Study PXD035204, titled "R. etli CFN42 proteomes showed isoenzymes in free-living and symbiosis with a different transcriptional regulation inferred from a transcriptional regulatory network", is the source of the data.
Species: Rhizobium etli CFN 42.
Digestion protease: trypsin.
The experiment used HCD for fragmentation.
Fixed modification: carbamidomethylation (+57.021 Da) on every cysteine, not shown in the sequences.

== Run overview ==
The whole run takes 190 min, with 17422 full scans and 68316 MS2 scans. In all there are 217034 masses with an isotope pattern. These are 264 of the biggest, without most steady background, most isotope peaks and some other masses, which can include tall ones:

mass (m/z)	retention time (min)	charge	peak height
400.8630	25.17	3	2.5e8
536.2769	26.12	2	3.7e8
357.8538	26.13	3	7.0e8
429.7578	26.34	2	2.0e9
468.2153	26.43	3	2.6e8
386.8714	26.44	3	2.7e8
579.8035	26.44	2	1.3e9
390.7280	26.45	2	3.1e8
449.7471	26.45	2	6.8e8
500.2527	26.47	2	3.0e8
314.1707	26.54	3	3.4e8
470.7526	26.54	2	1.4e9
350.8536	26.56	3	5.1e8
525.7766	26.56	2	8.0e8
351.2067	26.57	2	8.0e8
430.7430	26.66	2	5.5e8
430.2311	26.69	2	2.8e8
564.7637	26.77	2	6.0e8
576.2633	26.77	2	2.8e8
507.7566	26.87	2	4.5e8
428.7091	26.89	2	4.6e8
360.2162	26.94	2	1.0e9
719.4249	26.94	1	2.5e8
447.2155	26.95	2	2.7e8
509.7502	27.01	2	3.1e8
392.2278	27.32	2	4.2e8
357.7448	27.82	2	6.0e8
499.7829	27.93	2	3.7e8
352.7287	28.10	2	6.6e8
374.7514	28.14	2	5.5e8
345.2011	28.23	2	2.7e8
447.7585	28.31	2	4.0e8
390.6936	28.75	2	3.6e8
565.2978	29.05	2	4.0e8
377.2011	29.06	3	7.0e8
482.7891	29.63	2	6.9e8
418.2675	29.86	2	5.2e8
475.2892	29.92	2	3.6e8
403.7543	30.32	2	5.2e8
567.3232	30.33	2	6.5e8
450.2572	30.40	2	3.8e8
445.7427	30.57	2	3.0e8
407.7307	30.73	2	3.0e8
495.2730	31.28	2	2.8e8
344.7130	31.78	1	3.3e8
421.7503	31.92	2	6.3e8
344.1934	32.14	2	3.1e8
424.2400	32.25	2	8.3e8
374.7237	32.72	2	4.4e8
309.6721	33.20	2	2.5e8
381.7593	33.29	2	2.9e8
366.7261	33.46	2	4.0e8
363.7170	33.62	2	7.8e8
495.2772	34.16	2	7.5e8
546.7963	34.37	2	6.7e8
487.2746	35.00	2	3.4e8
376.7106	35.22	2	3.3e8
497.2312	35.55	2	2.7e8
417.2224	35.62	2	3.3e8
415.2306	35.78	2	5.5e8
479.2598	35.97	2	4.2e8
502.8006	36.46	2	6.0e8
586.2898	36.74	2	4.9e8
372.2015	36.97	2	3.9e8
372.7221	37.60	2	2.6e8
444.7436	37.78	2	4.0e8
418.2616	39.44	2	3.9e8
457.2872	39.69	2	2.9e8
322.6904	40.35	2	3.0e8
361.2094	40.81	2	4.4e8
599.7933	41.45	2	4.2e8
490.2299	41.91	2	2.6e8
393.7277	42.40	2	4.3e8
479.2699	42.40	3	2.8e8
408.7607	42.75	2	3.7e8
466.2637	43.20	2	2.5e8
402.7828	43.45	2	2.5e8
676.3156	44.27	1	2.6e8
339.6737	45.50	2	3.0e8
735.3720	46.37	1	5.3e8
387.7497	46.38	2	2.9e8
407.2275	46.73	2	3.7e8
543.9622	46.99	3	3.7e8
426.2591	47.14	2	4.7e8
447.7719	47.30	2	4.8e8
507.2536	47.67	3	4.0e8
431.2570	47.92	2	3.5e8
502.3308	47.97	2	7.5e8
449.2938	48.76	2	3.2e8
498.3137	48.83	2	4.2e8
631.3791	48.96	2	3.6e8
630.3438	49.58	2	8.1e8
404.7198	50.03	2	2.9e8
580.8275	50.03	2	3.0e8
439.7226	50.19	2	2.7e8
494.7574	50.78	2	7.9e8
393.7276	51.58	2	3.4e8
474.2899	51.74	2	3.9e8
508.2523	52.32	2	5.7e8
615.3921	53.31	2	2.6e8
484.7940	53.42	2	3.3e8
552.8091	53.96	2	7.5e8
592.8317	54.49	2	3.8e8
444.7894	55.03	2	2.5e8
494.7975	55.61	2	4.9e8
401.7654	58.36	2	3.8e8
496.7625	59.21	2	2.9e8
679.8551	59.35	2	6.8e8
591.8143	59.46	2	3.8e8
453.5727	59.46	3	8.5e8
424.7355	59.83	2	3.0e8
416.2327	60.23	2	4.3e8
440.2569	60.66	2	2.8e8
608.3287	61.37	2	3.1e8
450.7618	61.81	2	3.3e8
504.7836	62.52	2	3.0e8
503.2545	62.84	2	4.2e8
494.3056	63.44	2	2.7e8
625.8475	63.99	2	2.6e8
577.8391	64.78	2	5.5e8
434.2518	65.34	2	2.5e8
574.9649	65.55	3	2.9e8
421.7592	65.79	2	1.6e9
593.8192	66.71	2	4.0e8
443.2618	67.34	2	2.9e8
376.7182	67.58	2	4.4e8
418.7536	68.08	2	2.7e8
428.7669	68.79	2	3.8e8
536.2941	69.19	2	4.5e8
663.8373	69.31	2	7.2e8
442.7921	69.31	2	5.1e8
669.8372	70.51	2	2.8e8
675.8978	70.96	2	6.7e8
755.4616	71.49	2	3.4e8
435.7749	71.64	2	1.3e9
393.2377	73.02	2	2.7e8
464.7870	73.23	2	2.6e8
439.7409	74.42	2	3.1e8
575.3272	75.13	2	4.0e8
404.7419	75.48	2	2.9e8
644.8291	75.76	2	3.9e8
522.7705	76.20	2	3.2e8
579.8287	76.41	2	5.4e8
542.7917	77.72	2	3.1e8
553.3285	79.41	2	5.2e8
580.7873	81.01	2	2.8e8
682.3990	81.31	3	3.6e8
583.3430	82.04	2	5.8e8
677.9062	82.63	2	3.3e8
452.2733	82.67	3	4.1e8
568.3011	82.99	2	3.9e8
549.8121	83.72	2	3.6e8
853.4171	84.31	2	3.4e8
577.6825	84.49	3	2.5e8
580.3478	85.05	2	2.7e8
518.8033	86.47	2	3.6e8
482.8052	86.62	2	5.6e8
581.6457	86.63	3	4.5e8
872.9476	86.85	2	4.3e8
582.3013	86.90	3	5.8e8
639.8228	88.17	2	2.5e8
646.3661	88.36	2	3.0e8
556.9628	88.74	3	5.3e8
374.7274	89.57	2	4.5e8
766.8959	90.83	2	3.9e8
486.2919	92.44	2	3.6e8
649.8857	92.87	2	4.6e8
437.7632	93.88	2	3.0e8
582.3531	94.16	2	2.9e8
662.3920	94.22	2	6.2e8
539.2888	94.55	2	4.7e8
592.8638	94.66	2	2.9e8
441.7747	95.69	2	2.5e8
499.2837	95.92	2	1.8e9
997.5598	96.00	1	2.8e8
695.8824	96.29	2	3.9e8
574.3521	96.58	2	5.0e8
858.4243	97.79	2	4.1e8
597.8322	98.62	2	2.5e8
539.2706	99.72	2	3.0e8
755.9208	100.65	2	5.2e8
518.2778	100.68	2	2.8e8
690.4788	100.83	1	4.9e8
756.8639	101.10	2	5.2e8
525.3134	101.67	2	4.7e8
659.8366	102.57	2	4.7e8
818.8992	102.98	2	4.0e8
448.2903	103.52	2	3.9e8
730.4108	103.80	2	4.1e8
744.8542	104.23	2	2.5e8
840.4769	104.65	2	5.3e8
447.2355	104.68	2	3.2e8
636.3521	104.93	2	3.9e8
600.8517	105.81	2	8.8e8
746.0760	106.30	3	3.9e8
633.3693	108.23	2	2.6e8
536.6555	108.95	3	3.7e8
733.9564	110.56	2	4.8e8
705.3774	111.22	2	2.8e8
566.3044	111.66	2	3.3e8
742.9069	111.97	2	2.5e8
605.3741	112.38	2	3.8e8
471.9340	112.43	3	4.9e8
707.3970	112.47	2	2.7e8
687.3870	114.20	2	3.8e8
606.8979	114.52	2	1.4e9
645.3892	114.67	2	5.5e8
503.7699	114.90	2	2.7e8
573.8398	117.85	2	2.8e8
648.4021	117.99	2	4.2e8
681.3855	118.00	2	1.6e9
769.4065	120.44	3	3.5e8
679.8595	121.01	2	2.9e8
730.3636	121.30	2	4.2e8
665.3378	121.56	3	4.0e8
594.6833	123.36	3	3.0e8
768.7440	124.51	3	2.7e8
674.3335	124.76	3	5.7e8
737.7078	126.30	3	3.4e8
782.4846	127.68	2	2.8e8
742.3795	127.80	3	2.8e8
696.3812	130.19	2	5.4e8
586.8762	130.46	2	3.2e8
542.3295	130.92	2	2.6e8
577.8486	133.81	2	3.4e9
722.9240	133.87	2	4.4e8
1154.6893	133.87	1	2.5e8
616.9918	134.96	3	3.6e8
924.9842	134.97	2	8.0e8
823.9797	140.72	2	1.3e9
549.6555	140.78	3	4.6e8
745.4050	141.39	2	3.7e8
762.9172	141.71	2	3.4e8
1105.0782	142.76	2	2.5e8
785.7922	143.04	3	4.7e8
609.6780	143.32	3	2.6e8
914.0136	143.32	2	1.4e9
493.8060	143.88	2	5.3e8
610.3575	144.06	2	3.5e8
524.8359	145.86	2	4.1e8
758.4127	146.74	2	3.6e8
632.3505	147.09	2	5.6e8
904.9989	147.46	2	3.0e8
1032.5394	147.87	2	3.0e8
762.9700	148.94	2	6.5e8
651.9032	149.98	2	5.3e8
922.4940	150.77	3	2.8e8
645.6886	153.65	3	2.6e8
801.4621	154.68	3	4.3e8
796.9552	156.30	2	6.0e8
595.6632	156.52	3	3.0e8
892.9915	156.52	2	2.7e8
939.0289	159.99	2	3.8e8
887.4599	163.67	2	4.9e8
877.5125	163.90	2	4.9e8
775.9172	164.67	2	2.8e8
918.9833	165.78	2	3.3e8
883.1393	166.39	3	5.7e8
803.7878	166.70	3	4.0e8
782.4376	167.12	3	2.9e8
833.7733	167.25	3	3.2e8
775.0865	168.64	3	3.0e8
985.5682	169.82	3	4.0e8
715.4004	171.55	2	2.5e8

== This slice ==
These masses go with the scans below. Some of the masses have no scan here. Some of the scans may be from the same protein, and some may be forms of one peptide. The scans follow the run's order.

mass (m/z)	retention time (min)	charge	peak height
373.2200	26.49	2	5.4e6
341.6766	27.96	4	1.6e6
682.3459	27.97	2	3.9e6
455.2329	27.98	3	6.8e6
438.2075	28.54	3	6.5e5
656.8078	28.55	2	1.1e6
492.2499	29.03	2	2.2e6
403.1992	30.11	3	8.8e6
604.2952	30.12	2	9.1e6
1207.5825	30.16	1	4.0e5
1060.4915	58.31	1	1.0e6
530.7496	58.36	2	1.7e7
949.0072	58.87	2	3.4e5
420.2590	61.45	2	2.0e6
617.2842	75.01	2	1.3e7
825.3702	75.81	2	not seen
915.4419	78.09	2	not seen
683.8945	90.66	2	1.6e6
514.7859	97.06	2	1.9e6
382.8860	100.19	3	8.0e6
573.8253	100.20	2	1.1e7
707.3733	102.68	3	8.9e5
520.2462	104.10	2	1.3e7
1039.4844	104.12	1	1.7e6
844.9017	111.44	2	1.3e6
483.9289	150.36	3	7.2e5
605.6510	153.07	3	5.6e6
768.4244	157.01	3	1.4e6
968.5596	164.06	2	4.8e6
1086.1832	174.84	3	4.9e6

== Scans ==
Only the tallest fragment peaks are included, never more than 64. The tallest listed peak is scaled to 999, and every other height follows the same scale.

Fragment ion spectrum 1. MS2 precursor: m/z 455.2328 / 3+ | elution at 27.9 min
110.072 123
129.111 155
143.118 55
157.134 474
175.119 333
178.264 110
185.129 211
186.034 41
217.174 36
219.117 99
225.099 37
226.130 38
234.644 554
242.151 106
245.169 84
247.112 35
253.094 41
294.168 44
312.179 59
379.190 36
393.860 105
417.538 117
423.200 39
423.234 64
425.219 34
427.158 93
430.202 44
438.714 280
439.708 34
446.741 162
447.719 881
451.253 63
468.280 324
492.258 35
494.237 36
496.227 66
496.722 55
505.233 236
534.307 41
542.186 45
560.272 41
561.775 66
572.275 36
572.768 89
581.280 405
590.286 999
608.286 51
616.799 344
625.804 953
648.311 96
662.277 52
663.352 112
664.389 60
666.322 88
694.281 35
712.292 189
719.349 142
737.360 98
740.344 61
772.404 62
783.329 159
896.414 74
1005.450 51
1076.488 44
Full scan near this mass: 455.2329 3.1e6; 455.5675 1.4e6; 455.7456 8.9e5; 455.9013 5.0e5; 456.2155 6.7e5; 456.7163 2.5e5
Possible identities:
1. LAGLDHSSDHRR (99%)
From: Protease II protein (ptrB, Q2KAV5)
Matched peaks: Imm-H (110.072), a2 (157.134), y1 (175.119), b2 (185.129), int HS (225.099), y3-NH3(2+) (226.130), y3(2+) (234.644), b3 (242.151), int DH (253.094), int HR (294.168), y6(2+) (379.190), y10(3+) (393.860), y11(3+) (417.538), int GLDH (423.200), int DHSS (427.158), y7-H2O(2+) (438.714), b9-H2O(2+) (439.708), y7(2+) (447.719), y3-NH3 (451.253), y3 (468.280), y8-H2O(2+) (496.227), y8-NH3(2+) (496.722), y8(2+) (505.233), y9(2+) (561.775), y10-H2O(2+) (581.280), y10(2+) (590.286), y11-H2O(2+) (616.799), y11(2+) (625.804), y6-NH3 (740.344), b9 (896.414)

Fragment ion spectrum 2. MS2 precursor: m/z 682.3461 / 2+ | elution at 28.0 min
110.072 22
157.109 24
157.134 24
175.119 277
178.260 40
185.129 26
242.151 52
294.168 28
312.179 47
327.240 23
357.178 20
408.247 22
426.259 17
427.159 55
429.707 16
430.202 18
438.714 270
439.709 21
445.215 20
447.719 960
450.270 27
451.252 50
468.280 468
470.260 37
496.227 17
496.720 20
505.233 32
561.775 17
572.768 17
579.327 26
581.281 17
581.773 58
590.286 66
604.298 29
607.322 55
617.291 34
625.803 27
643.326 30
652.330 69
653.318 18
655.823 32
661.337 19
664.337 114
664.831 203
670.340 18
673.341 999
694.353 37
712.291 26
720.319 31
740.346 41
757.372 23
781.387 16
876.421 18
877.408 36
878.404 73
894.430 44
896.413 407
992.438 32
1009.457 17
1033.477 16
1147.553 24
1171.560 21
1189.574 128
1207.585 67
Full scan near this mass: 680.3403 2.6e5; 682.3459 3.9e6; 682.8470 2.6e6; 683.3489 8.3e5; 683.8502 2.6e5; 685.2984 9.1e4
Same neutral mass as scan 1, in a different charge state and at about the same time. The peaks in common include scan 1's b9, y1, y3, y7(2+), y8(2+), y9(2+), y10(2+) and y11(2+).
Possible identities:
1. LAGLDHSSDHRR (99%)
From: Protease II protein (ptrB, Q2KAV5)
Matched peaks: Imm-H (110.072), y1-H2O (157.109), a2 (157.134), y1 (175.119), b2 (185.129), b3 (242.151), int HR (294.168), int AGLD (357.178), int DHSS (427.159), y7-H2O(2+) (438.714), b9-H2O(2+) (439.709), y7(2+) (447.719), y3-H2O (450.270), y3-NH3 (451.252), y3 (468.280), b5 (470.260), y8-H2O(2+) (496.227), y8-NH3(2+) (496.720), y8(2+) (505.233), y9(2+) (561.775), a6 (579.327), y10-H2O(2+) (581.281), y10-NH3(2+) (581.773), y10(2+) (590.286), b6 (607.322), y11-NH3(2+) (617.291), y11(2+) (625.803), y5-H2O (652.330), y5-NH3 (653.318), y5 (670.340), precursor-H2O(2+) (673.341), b7 (694.353), y6-NH3 (740.346), y6 (757.372), b8 (781.387), y7-H2O (876.421), y7-NH3 (877.408), b9-H2O (878.404), y7 (894.430), b9 (896.413), y8-NH3 (992.438), y8 (1009.457), b10 (1033.477), b11-H2O (1171.560), b11 (1189.574)

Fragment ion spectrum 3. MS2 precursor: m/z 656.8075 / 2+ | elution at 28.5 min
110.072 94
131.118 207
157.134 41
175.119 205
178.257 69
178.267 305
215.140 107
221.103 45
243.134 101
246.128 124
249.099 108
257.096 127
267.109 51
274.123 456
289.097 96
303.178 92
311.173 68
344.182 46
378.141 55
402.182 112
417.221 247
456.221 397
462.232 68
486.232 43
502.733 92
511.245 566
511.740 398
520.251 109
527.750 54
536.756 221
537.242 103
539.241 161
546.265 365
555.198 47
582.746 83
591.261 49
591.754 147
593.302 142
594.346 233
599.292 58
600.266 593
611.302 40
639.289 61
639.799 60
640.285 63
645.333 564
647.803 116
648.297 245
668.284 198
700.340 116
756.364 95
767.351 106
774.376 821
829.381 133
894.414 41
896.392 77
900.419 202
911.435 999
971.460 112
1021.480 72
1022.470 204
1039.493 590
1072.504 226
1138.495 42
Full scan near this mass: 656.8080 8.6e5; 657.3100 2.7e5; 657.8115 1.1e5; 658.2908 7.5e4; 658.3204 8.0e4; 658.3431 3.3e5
Possible identities:
1. LCQHEVENGAR (99%)
From: L-serine ammonia-lyase (RHE_CH04092, Q2K2V1)
Matched peaks: Imm-H (110.072), y1 (175.119), a2 (246.128), int HE-H2O (249.099), int HE (267.109), b2 (274.123), int CQ (289.097), y3 (303.178), b3 (402.182), y4 (417.221), y8(2+) (456.221), y9-H2O(2+) (511.245), y9-NH3(2+) (511.740), y9(2+) (520.251), b4 (539.241), y5 (546.265), int CQHE (555.198), y10-H2O(2+) (591.261), y10-NH3(2+) (591.754), y10(2+) (600.266), a5 (640.285), y6 (645.333), precursor-H2O(2+) (647.803), precursor-NH3(2+) (648.297), b5 (668.284), y7-H2O (756.364), b6 (767.351), y7 (774.376), y8-NH3 (894.414), b7 (896.392), y8 (911.435), y9-H2O (1021.480), y9-NH3 (1022.470), y9 (1039.493), b10 (1138.495)

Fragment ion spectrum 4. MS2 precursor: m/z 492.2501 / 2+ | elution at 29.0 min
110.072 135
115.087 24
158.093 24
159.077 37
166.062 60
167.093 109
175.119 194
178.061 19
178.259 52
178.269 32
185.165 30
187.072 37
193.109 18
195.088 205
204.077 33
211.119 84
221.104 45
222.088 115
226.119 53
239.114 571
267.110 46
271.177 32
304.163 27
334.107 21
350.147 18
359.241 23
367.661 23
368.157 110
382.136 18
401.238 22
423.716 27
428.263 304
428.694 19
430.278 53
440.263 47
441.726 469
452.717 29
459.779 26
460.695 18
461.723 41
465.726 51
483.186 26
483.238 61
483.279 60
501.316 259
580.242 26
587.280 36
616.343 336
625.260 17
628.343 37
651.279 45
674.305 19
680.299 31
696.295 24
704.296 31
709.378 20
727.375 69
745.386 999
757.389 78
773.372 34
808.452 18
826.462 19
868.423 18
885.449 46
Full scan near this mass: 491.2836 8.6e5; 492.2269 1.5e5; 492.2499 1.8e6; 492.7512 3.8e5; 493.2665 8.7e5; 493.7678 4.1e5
Possible identities:
1. THEDAAALR (99%)
From: Ferredoxin reductase protein (mocFe, Q2JZY1)
Matched peaks: Imm-H (110.072), y1-NH3 (158.093), int DA-CO (159.077), y1 (175.119), int DA (187.072), a2 (211.119), b2-H2O (221.104), b2 (239.114), int HE (267.110), y2-NH3 (271.177), b3-H2O (350.147), y3 (359.241), b3 (368.157), int HED (382.136), y4 (430.278), y8(2+) (441.726), b4 (483.186), y5 (501.316), y6 (616.343), b6 (625.260), b7 (696.295), y7-H2O (727.375), y7 (745.386)

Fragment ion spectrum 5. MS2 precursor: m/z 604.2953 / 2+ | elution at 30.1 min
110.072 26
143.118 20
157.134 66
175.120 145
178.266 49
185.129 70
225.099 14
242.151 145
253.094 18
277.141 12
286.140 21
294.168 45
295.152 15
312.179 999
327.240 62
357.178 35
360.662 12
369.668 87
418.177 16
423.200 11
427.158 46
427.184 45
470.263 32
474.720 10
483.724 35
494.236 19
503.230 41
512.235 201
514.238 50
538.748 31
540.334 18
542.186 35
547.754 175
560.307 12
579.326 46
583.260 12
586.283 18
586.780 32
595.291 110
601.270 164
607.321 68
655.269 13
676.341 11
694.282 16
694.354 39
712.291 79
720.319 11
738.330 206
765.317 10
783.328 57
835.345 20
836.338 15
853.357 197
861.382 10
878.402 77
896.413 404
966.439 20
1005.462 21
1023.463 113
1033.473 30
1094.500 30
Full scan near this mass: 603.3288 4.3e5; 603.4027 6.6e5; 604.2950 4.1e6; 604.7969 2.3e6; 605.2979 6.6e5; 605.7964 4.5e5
Against scan 1, this peptide measures about 156.10 Da lighter. Shared peaks include scan 1's b2, b3, b9 and y1. Shifted by that mass, divided by the ion's charge: that scan's y3 to 312.179 (y2 here), y7(2+) to 369.668 (y6(2+) here), y8(2+) to 427.184 (y7(2+) here), y9(2+) to 483.724 (y8(2+) here), y10(2+) to 512.235 (y9(2+) here).
Possible identities:
1. LAGLDHSSDHR (99%)
From: Protease II protein (ptrB, Q2KAV5)
Matched peaks: Imm-H (110.072), a2 (157.134), y1 (175.120), b2 (185.129), int HS (225.099), b3 (242.151), int DH (253.094), int GLD (286.140), y2-H2O (294.168), y2-NH3 (295.152), y2 (312.179), int AGLD (357.178), y6-H2O(2+) (360.662), y6(2+) (369.668), y7-H2O(2+) (418.177), int GLDH (423.200), int DHSS (427.158), y7(2+) (427.184), b5 (470.263), y8-H2O(2+) (474.720), y8(2+) (483.724), y9-H2O(2+) (503.230), y9(2+) (512.235), y4 (514.238), y10-H2O(2+) (538.748), y10(2+) (547.754), a6 (579.326), y5-H2O (583.260), precursor-H2O(2+) (595.291), y5 (601.270), b6 (607.321), b7-H2O (676.341), b7 (694.354), y6-H2O (720.319), y6 (738.330), y7-H2O (835.345), y7-NH3 (836.338), y7 (853.357), b9-H2O (878.402), b9 (896.413), y8 (966.439), y9 (1023.463), b10 (1033.473), y10 (1094.500)

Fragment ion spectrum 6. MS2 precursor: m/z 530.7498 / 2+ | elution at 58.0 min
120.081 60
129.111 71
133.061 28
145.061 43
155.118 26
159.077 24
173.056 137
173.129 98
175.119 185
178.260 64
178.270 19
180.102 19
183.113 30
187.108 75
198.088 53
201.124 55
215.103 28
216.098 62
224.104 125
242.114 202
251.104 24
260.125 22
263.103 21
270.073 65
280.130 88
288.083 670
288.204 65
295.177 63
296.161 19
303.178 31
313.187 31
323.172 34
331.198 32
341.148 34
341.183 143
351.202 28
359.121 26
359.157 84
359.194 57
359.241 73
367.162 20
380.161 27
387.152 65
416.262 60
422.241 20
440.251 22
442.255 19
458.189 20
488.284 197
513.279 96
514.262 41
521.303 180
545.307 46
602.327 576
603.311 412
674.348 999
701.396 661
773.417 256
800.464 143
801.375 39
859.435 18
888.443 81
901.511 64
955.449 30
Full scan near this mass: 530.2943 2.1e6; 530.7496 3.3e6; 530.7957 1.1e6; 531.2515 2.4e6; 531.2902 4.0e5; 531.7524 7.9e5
Possible identities:
1. DGDVADEAIR (99%)
From: Protease II protein (ptrB, Q2KAV5)
Matched peaks: a2 (145.061), b2 (173.056), y1 (175.119), int DV-CO (187.108), int DV (215.103), b3-H2O (270.073), b3 (288.083), y2 (288.204), a4 (359.157), y3 (359.241), b4 (387.152), b5 (458.189), y4 (488.284), y5 (603.311), y6 (674.348), y7 (773.417), y8 (888.443)
Further peaks fit a co-eluting peptide: GTTVVGEIQR (2+, m/z 530.29): b2 (159.077), b3 (260.125), y2 (303.178), b4 (359.194), y3 (416.262), y4 (545.307), y5 (602.327), y6 (701.396), y7 (800.464), y8 (901.511)

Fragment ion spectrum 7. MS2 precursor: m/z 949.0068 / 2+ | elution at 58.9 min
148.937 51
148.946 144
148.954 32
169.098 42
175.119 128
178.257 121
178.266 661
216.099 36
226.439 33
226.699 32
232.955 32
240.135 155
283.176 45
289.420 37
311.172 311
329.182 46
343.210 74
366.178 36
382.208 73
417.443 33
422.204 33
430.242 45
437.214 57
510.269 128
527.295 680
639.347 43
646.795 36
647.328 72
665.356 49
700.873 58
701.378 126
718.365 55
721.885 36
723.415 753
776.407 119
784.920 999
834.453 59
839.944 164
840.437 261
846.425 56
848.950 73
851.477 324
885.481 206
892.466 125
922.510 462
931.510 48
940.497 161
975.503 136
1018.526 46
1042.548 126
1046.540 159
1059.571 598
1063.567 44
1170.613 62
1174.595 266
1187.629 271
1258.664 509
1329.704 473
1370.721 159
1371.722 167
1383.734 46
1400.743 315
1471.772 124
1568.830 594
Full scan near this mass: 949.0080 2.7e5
Possible identities:
1. ISQPAAAAQHAQPVPSPAR (99%)
From: Methyl-accepting chemotaxis protein (mcpGc, Q2K1J9)
Matched peaks: int PA (169.098), y1 (175.119), int SQ (216.099), int PAA (240.135), b3-H2O (311.172), b3 (329.182), y3 (343.210), int PAAAA (382.208), y4 (430.242), y5-NH3 (510.269), y5 (527.295), b7 (639.347), y13(2+) (665.356), y14(2+) (700.873), y7 (723.415), y16-NH3(2+) (776.407), y16(2+) (784.920), y8-NH3 (834.453), y17-H2O(2+) (839.944), y17-NH3(2+) (840.437), y17(2+) (848.950), y8 (851.477), y18(2+) (892.466), y9 (922.510), precursor-NH3(2+) (940.497), b10 (975.503), y10-NH3 (1042.548), b11 (1046.540), y10 (1059.571), y11-NH3 (1170.613), b12 (1174.595), y11 (1187.629), y12 (1258.664), y13 (1329.704), b14 (1370.721), b14 M+1 (1371.722), y14 (1400.743), y15 (1471.772), y16 (1568.830)

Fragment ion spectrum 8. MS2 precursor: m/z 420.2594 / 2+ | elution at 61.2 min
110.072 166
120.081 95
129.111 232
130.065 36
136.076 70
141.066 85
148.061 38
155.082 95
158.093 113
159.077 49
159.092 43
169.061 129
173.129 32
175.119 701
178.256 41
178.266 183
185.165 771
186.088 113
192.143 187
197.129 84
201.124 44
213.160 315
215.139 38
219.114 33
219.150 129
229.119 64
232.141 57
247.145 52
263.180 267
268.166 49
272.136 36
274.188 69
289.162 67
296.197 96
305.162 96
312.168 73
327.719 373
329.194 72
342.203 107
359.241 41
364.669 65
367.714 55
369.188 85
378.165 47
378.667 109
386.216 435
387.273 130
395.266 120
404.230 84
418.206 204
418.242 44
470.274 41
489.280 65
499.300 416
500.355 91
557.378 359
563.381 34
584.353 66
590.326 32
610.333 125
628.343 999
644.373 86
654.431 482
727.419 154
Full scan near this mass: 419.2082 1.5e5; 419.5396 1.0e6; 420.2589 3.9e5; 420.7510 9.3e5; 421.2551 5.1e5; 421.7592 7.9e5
Possible identities:
1. ANPGILVR (99%)
From: Transcriptional regulator protein, LysR family (RHE_PF00387, Q2JYQ9)
Matched peaks: a2 (158.093), b2-NH3 (169.061), y1 (175.119), b2 (186.088), int PGI (268.166), y2 (274.188), y6(2+) (327.719), y3 (387.273), y4 (500.355), y5 (557.378), y6 (654.431)

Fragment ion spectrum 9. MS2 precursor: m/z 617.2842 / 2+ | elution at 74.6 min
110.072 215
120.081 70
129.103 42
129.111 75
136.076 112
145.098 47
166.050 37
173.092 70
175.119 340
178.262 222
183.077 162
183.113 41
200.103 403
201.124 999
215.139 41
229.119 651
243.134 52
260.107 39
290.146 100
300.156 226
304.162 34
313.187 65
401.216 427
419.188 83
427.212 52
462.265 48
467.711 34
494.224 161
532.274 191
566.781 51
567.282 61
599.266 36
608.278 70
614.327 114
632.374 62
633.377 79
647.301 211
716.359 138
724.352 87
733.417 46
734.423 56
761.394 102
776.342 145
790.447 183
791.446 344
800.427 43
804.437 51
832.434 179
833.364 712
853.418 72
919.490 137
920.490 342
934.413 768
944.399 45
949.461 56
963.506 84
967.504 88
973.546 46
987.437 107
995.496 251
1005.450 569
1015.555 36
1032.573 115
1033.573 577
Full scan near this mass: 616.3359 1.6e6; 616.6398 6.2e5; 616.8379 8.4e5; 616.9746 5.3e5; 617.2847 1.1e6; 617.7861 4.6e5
Possible identities:
1. DLATGEDLEDR (99%)
From: Protease II protein (ptrB, Q2KAV5)
Matched peaks: int AT-CO (145.098), int AT (173.092), y1 (175.119), a2 (201.124), int LE-CO (215.139), b2 (229.119), int LE (243.134), y2 (290.146), b3 (300.156), y3 (419.188), y8(2+) (467.711), y9-H2O(2+) (494.224), y4 (532.274), precursor-H2O(2+) (608.278), y5 (647.301), y6 (776.342), y7 (833.364), y8 (934.413), y9-H2O (987.437), y9 (1005.450)
Further peaks fit a co-eluting peptide: AQLEGTGISVTR (2+, m/z 616.34): b2 (200.103), b3 (313.187), y4 (462.265), y6 (632.374), y7 (733.417), y8 (790.447), y9 (919.490), y10 (1032.573)

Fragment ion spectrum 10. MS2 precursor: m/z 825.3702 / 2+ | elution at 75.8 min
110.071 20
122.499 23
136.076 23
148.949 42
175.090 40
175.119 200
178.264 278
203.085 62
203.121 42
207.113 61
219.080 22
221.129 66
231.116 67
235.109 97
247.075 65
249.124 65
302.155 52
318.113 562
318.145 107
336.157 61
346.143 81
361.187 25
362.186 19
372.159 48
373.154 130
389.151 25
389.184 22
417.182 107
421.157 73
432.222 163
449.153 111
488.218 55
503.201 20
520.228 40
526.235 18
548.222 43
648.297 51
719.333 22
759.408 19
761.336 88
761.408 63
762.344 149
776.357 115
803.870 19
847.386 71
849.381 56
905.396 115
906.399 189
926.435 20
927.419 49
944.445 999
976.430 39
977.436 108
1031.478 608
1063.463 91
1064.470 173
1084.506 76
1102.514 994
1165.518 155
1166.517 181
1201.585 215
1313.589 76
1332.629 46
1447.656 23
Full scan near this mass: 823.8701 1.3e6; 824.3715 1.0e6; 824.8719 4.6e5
Possible identities:
1. MADMVASPAGATDQER (99%)
From: Methyl-accepting chemotaxis protein (mcpGc, Q2K1J9)
Matched peaks: a2 (175.090), y1 (175.119), b2 (203.085), int MV-CO (203.121), int DM-CO (219.080), int MV (231.116), int DM (247.075), int MVA (302.155), b3 (318.113), int DMV (346.143), int MVAS (389.184), int ADMV (417.182), a4 (421.157), y3 (432.222), b4 (449.153), a5 (520.228), b5 (548.222), y5 (648.297), y6 (719.333), y7 (776.357), y8 (847.386), y9-H2O (926.435), y9-NH3 (927.419), y9 (944.445), y10 (1031.478), y11-H2O (1084.506), y11 (1102.514), y12 (1201.585), y13 (1332.629), y14 (1447.656)
Further peaks fit a co-eluting peptide: AYTFTSAGSPSTDADR (2+, m/z 823.87): b2 (235.109), b3 (336.157), y9 (905.396), y10 (976.430), y11 (1063.463)

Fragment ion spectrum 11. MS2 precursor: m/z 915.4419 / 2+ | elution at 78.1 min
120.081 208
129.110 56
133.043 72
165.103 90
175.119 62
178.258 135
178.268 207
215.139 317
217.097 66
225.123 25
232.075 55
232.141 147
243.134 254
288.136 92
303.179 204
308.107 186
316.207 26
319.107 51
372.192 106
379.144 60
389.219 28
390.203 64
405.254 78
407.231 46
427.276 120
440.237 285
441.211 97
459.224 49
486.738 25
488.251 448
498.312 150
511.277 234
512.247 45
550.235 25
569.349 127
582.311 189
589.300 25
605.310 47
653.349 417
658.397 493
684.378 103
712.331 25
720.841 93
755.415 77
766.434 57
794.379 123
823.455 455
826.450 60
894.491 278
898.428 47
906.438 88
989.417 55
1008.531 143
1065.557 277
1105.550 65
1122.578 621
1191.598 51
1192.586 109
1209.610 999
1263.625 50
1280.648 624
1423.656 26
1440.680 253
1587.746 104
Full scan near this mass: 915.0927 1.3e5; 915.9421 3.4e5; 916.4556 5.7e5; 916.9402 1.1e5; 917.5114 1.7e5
Possible identities:
1. EIFCASGGNAGIAAAHAGR (99%)
From: L-serine ammonia-lyase (RHE_CH04092, Q2K2V1)
Matched peaks: Imm-F (120.081), Imm-C(cam) (133.043), y1 (175.119), a2 (215.139), b2-H2O (225.123), int CA (232.075), y2 (232.141), b2 (243.134), y3 (303.179), int FC (308.107), int CAS (319.107), b3-H2O (372.192), int FCA (379.144), b3 (390.203), y4 (440.237), y5 (511.277), b4 (550.235), y6 (582.311), y14(2+) (605.310), y7 (653.349), y16-NH3(2+) (712.331), y16(2+) (720.841), y8 (766.434), y17(2+) (794.379), y9 (823.455), y10 (894.491), precursor-H2O(2+) (906.438), b10-H2O (989.417), y11 (1008.531), y12 (1065.557), y13-NH3 (1105.550), y13 (1122.578), y14-H2O (1191.598), y14-NH3 (1192.586), y14 (1209.610), y15-NH3 (1263.625), y15 (1280.648), y16-NH3 (1423.656), y16 (1440.680), y17 (1587.746)

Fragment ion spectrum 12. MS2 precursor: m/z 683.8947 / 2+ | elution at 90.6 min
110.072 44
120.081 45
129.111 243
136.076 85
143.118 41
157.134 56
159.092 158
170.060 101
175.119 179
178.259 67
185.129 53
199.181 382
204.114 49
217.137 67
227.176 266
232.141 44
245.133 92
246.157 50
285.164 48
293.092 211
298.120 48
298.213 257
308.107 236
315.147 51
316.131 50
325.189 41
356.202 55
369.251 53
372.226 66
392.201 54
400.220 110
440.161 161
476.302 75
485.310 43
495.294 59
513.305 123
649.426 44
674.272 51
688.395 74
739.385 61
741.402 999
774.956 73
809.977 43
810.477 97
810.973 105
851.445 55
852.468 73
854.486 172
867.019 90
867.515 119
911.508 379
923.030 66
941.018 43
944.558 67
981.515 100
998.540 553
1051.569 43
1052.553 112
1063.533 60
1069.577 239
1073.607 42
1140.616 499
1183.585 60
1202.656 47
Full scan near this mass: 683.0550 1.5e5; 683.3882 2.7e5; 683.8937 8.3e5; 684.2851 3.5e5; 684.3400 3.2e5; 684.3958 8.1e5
Possible identities:
1. LIAASGIGPGNAVAR (99%)
From: Ferredoxin reductase protein (mocFe, Q2JZY1)
Matched peaks: int IA-CO (157.134), y1 (175.119), int IA (185.129), a2 (199.181), b2 (227.176), y2 (246.157), b3 (298.213), int GIGP (325.189), b4 (369.251), a6 (485.310), b6-H2O (495.294), b6 (513.305), y8 (741.402), y9 (854.486), y10 (911.508), y11-NH3 (981.515), y11 (998.540), y12-H2O (1051.569), y12-NH3 (1052.553), y12 (1069.577), y13 (1140.616)

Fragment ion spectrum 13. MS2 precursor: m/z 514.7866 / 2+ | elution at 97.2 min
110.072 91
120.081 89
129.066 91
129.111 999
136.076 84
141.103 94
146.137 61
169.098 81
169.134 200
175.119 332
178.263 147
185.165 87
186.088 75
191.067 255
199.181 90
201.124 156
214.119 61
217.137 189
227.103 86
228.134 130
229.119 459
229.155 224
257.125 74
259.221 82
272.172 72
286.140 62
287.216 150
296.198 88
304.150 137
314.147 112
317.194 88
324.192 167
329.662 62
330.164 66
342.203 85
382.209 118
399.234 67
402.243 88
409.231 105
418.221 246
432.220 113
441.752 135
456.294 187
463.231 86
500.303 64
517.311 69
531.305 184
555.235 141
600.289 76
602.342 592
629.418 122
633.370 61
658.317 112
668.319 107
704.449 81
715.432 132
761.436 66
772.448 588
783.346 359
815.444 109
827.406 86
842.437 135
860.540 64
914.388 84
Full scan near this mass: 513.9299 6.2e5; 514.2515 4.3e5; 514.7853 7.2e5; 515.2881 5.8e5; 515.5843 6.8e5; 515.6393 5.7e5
Possible identities:
1. AGQGIALGWR (99%)
From: Transcriptional regulator protein, LysR family (RHE_PF00387, Q2JYQ9)
Matched peaks: b2 (129.066), y1 (175.119), b3 (257.125), b4 (314.147), y3 (418.221), y4 (531.305), y5 (602.342), y6 (715.432), y7 (772.448)

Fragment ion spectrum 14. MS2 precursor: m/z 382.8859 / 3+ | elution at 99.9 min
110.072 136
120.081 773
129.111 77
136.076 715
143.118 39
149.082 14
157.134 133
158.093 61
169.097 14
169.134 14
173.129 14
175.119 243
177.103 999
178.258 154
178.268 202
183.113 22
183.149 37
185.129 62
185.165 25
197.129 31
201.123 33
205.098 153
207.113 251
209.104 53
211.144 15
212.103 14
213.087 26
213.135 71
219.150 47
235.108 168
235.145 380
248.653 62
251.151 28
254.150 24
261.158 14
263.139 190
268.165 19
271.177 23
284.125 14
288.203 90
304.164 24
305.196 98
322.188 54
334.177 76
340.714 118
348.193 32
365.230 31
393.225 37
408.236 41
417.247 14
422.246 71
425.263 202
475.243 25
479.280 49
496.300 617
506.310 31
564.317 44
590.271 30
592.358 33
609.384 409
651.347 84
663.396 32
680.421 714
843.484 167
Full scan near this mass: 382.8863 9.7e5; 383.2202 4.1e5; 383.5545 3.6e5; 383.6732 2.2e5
Possible identities:
1. GFVYAIAHIR (99%)
From: Protease II protein (ptrB, Q2KAV5)
Matched peaks: Imm-H (110.072), Imm-F (120.081), Imm-Y (136.076), int AI-CO (157.134), y1-NH3 (158.093), y1 (175.119), a2 (177.103), int AI (185.129), b2 (205.098), int YA-CO (207.113), int AH (209.104), y3(2+) (213.135), int YA (235.108), int VY-CO (235.145), y4(2+) (248.653), int HI (251.151), int VY (263.139), y2-NH3 (271.177), y2 (288.203), b3 (304.164), y5(2+) (305.196), int IAH (322.188), int VYA (334.177), y6(2+) (340.714), int YAI (348.193), int AIAH (393.225), y3-NH3 (408.236), y7(2+) (422.246), y3 (425.263), y4 (496.300), y5-NH3 (592.358), y5 (609.384), b6 (651.347), y6-NH3 (663.396), y6 (680.421), y7 (843.484)

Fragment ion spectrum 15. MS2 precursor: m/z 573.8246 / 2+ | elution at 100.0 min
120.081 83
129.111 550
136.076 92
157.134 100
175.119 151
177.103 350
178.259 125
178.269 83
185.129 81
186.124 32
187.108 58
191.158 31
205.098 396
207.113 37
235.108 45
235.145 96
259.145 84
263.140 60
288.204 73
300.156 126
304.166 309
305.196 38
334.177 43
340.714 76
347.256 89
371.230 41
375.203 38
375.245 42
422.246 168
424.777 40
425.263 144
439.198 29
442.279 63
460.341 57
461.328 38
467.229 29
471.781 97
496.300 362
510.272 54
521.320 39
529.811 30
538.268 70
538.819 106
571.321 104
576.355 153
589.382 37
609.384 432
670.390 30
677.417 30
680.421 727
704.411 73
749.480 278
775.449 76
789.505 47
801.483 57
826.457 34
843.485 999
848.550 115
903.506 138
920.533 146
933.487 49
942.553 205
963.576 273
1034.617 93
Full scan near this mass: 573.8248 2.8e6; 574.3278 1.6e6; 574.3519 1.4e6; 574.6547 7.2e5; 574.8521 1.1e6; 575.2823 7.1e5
Same neutral mass as scan 14, at another charge and at about the same time. Shared peaks include that scan's y3, y4, y5, y5(2+), y6, y6(2+), y7 and y7(2+).
Possible identities:
1. GFVYAIAHIR (99%)
From: Protease II protein (ptrB, Q2KAV5)
Matched peaks: Imm-F (120.081), Imm-Y (136.076), int AI-CO (157.134), y1 (175.119), a2 (177.103), int AI (185.129), b2 (205.098), int YA-CO (207.113), int YA (235.108), int VY-CO (235.145), int VY (263.140), y2 (288.204), b3 (304.166), y5(2+) (305.196), int VYA (334.177), y6(2+) (340.714), y7(2+) (422.246), y3 (425.263), b4 (467.229), y8(2+) (471.781), y4 (496.300), a5 (510.272), b5 (538.268), y5 (609.384), y6 (680.421), y7-NH3 (826.457), y7 (843.485), y8 (942.553)

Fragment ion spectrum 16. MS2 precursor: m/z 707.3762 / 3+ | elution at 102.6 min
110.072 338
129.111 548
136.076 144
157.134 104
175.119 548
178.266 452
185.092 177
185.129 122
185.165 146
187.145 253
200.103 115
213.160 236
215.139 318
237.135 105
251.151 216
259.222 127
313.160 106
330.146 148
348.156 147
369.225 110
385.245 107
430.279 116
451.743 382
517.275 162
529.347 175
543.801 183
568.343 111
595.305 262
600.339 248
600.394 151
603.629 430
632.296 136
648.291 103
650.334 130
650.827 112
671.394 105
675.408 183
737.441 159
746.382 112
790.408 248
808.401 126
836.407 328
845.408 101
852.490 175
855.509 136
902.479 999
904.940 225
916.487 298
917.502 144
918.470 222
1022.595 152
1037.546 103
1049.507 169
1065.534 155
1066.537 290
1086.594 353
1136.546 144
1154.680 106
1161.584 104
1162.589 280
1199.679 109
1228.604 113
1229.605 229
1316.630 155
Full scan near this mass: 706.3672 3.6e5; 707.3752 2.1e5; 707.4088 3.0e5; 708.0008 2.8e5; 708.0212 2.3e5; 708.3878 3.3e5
Possible identities:
1. VLVHGSVFDEANDHAVALAR (90%)
From: L-serine ammonia-lyase (RHE_CH04092, Q2K2V1)
Matched peaks: Imm-H (110.072), y1 (175.119), a2 (185.165), b2 (213.160), y7(2+) (369.225), y4 (430.279), y5 (529.347), y17(3+) (603.629), y7 (737.441), y16(2+) (836.407), y17(2+) (904.940), y10 (1037.546), b10-H2O (1065.534)

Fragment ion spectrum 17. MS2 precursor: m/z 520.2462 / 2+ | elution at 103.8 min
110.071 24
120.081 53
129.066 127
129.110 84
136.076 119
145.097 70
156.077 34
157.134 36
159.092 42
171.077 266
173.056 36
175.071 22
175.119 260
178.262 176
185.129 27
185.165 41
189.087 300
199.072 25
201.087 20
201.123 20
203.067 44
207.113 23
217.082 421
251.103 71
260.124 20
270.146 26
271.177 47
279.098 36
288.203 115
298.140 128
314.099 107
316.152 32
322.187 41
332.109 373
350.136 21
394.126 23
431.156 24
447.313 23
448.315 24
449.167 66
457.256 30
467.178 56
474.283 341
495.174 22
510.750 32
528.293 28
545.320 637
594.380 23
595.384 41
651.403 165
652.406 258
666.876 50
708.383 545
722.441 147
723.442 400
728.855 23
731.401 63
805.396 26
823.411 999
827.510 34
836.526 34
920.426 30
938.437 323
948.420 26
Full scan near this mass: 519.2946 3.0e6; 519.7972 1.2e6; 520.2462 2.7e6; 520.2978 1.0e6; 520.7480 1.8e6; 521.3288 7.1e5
Possible identities:
1. TDDYAWLR (99%)
From: Protease II protein (ptrB, Q2KAV5)
Matched peaks: Imm-Y (136.076), Imm-W (159.092), y1 (175.119), a2 (189.087), b2-H2O (199.072), b2 (217.082), int DY-CO (251.103), y2-NH3 (271.177), int DY (279.098), y2 (288.203), b3-H2O (314.099), b3 (332.109), int DYA (350.136), int DDY (394.126), y3-NH3 (457.256), a4 (467.178), y3 (474.283), b4 (495.174), y4-NH3 (528.293), y4 (545.320), y5 (708.383), y6-H2O (805.396), y6 (823.411), y7-H2O (920.426), y7 (938.437)

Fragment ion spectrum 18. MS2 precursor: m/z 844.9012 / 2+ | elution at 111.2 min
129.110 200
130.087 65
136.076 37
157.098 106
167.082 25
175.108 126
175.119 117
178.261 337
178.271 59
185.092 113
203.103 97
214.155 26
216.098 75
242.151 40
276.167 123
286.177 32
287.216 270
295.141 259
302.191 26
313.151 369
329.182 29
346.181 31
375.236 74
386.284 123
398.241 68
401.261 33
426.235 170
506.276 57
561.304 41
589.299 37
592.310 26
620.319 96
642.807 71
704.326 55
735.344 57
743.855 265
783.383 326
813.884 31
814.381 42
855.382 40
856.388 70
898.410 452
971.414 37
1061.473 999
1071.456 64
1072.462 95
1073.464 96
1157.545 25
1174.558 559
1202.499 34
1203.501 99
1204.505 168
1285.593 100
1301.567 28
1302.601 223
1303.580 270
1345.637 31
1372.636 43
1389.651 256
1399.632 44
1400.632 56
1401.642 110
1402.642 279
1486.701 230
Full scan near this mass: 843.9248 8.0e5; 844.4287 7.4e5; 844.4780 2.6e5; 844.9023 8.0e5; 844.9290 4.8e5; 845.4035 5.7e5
Possible identities:
1. TTPSQLYDYNMVTR (99%)
From: Protease II protein (ptrB, Q2KAV5)
Matched peaks: Imm-Y (136.076), a2 (175.108), y1 (175.119), b2-H2O (185.092), b2 (203.103), int QL-CO (214.155), int SQ (216.098), int QL (242.151), y2 (276.167), int PSQ-H2O (295.141), int PSQ (313.151), int SQL (329.182), y3 (375.236), int PSQL (426.235), y4 (506.276), int PSQLY (589.299), y5 (620.319), y10-H2O(2+) (642.807), int PSQLYD (704.326), y12-NH3(2+) (735.344), y12(2+) (743.855), y6 (783.383), y7 (898.410), y8 (1061.473), y9 (1174.558), y10-NH3 (1285.593), y11 (1389.651), y12 (1486.701)

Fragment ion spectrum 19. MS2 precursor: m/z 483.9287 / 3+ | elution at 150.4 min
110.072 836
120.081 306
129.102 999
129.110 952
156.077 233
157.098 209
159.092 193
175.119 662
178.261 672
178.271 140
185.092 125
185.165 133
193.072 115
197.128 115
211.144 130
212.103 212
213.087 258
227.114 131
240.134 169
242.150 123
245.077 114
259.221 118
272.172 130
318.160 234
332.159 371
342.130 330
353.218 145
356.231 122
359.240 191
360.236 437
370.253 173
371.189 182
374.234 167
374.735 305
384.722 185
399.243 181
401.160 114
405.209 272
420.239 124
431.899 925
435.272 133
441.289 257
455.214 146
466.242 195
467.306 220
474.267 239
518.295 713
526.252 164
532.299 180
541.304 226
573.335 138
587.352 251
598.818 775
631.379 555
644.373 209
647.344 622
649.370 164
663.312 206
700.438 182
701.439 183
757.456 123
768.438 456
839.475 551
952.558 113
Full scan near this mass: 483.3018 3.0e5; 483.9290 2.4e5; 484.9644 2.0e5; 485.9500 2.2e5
Possible identities:
1. GVPDEIAHLLTER (99%)
From: Ferredoxin reductase protein (mocFe, Q2JZY1)
Matched peaks: Imm-H (110.072), a2 (129.102), b2 (157.098), y1 (175.119), int PD-CO (185.092), int VP (197.128), int PD (213.087), int DE (245.077), int PDE (342.130), y6(2+) (384.722), y3 (405.209), y7(2+) (420.239), y11(3+) (431.899), int IAHL (435.272), int PDEI (455.214), y4 (518.295), int PDEIA (526.252), y9-H2O(2+) (532.299), y9(2+) (541.304), y10(2+) (598.818), y5 (631.379), y11(2+) (647.344), int PDEIAH (663.312), y6 (768.438), y7 (839.475), y8 (952.558)

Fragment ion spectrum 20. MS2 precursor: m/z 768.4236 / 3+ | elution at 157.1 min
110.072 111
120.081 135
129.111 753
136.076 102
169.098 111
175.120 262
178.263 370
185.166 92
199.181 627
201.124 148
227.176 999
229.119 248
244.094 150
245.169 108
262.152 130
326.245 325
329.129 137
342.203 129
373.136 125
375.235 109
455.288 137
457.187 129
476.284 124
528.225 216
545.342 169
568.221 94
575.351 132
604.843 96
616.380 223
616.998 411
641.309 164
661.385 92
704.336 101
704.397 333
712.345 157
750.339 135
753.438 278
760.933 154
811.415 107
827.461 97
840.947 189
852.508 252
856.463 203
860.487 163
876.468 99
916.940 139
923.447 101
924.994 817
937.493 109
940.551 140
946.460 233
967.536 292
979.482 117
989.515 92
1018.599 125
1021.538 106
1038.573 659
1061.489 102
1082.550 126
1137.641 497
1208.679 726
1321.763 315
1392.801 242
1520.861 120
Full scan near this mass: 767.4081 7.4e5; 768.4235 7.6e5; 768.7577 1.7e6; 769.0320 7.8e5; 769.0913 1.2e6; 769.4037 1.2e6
Possible identities:
1. ILVEPACGAALAVADVHAGLLSR (99%)
From: L-serine ammonia-lyase (RHE_CH04092, Q2K2V1)
Matched peaks: Imm-H (110.072), int PA (169.098), y1 (175.120), a2 (199.181), int LS (201.124), b2 (227.176), int VE (229.119), y2 (262.152), b3 (326.245), int PAC (329.129), int LVE (342.203), y3 (375.235), b4 (455.288), int PACGA (457.187), int PACGAA (528.225), y5 (545.342), y12(2+) (604.843), y6 (616.380), y13(2+) (661.385), y7 (753.438), y16(2+) (760.933), y17(2+) (840.947), y8 (852.508), y18(2+) (876.468), y19(2+) (924.994), y9 (967.536), y20(2+) (989.515), y10 (1038.573), y11 (1137.641), y12 (1208.679), y13 (1321.763), y14 (1392.801), y16 (1520.861)

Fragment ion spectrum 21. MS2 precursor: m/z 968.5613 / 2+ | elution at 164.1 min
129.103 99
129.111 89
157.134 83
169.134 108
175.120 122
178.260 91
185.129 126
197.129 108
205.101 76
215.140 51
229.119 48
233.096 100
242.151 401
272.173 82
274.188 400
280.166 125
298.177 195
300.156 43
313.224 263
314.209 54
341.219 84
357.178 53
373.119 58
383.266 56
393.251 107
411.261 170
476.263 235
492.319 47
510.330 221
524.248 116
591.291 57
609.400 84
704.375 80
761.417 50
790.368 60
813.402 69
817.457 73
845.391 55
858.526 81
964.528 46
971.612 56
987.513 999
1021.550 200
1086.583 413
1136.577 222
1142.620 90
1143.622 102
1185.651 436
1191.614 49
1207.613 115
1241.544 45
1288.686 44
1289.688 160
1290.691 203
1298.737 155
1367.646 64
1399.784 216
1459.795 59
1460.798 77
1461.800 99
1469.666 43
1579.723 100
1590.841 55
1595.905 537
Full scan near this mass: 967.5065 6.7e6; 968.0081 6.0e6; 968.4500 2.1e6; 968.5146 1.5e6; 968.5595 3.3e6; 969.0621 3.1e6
Possible identities:
1. ALGVPVTIVVPETTAVDVR (99%)
From: L-serine ammonia-lyase (RHE_CH04092, Q2K2V1)
Matched peaks: a2 (157.134), int VP-CO (169.134), y1 (175.120), b2 (185.129), int VP (197.129), int TI (215.140), b3 (242.151), y2 (274.188), int PVT-H2O (280.166), int PVT (298.177), a4 (313.224), int VTI (314.209), b4 (341.219), int PVTI (411.261), int PVTIV (510.330), int PVTIVV (609.400), y7 (761.417), y9 (987.513), y10 (1086.583), y11 (1185.651), y12 (1298.737), y13 (1399.784), y15 (1595.905)

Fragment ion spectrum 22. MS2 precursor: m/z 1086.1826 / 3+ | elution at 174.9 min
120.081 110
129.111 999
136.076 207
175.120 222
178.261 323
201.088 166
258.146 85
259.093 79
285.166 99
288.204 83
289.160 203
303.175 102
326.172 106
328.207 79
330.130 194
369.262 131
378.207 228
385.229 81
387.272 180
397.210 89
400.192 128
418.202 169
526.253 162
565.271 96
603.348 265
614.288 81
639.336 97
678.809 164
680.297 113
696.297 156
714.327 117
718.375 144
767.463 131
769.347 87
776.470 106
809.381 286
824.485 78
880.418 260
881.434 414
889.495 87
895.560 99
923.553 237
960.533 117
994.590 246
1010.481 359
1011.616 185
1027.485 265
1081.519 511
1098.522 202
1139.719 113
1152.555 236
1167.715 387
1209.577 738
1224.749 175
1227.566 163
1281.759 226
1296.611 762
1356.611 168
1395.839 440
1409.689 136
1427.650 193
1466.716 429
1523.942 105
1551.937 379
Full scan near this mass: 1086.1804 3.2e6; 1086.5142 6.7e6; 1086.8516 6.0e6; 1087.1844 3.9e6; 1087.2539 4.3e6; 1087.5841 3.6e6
Possible identities:
1. ATGEEHAIAFAEEAYSLGLSGAAEYDTDVIR (99%)
From: Protease II protein (ptrB, Q2KAV5)
Matched peaks: Imm-F (120.081), Imm-Y (136.076), y1 (175.120), int AE (201.088), int SLG (258.146), int EE (259.093), y2 (288.204), int AEE (330.130), y3-H2O (369.262), y3 (387.272), y5 (603.348), b12(2+) (614.288), b13(2+) (678.809), b7 (696.297), b14(2+) (714.327), y6 (718.375), b8 (809.381), b9 (880.418), y7 (881.434), y8 (1010.481), b10 (1027.485), y9 (1081.519), b11 (1098.522), y10 (1152.555), y11 (1209.577), b12 (1227.566), y12 (1296.611), b13 (1356.611), y13 (1409.689), b14 (1427.650), y14 (1466.716)

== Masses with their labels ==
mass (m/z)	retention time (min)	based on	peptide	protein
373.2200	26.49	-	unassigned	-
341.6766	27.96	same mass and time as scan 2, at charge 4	LAGLDHSSDHRR	ptrB
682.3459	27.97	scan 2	LAGLDHSSDHRR	ptrB
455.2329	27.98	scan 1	LAGLDHSSDHRR	ptrB
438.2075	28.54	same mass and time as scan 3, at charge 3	LCQHEVENGAR	L-serine ammonia-lyase (Q2K2V1)
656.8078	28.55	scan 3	LCQHEVENGAR	L-serine ammonia-lyase (Q2K2V1)
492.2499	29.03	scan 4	THEDAAALR	mocFe
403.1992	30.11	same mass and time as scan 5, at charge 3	LAGLDHSSDHR	ptrB
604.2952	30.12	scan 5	LAGLDHSSDHR	ptrB
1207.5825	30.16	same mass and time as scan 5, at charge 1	LAGLDHSSDHR	ptrB
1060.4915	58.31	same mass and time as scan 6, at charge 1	DGDVADEAIR	ptrB
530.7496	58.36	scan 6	DGDVADEAIR	ptrB
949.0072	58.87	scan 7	ISQPAAAAQHAQPVPSPAR	mcpGc
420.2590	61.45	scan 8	ANPGILVR	Transcriptional regulator protein, LysR family (Q2JYQ9)
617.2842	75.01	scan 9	DLATGEDLEDR	ptrB
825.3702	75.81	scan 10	MADMVASPAGATDQER	mcpGc
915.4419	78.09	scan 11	EIFCASGGNAGIAAAHAGR	L-serine ammonia-lyase (Q2K2V1)
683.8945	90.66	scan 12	LIAASGIGPGNAVAR	mocFe
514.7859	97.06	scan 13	AGQGIALGWR	Transcriptional regulator protein, LysR family (Q2JYQ9)
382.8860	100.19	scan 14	GFVYAIAHIR	ptrB
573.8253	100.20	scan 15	GFVYAIAHIR	ptrB
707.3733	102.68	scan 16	VLVHGSVFDEANDHAVALAR	L-serine ammonia-lyase (Q2K2V1)
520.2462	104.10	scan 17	TDDYAWLR	ptrB
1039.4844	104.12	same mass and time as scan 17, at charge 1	TDDYAWLR	ptrB
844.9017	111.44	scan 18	TTPSQLYDYNMVTR	ptrB
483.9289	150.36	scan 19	GVPDEIAHLLTER	mocFe
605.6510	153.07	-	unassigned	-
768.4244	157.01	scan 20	ILVEPACGAALAVADVHAGLLSR	L-serine ammonia-lyase (Q2K2V1)
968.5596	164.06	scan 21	ALGVPVTIVVPETTAVDVR	L-serine ammonia-lyase (Q2K2V1)
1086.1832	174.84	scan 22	ATGEEHAIAFAEEAYSLGLSGAAEYDTDVIR	ptrB

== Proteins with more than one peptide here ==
- Scans 1, 2, 5, 6, 9, 14, 15, 17, 18 and 22: 8 peptides of Protease II protein (ptrB, Q2KAV5). These scans cover residues 28-35, 121-130, 148-159, 178-188, 367-397, 404-417 and 496-505 of its 702 residues.
- Scans 3, 11, 16, 20 and 21: 5 peptides of L-serine ammonia-lyase (RHE_CH04092, Q2K2V1). These scans cover residues 47-95, 105-124 and 261-283 of its 310 residues.
- Scans 4, 12 and 19: 3 peptides of Ferredoxin reductase protein (mocFe, Q2JZY1). These scans cover residues 127-135, 180-192 and 361-375 of its 408 residues.
- Scans 7 and 10: 2 peptides of Methyl-accepting chemotaxis protein (mcpGc, Q2K1J9). These scans cover residues 103-118 and 610-628 of its 656 residues.
- Scans 8 and 13: 2 peptides of Transcriptional regulator protein, LysR family (RHE_PF00387, Q2JYQ9). These scans cover residues 120-127 and 233-242 of its 295 residues.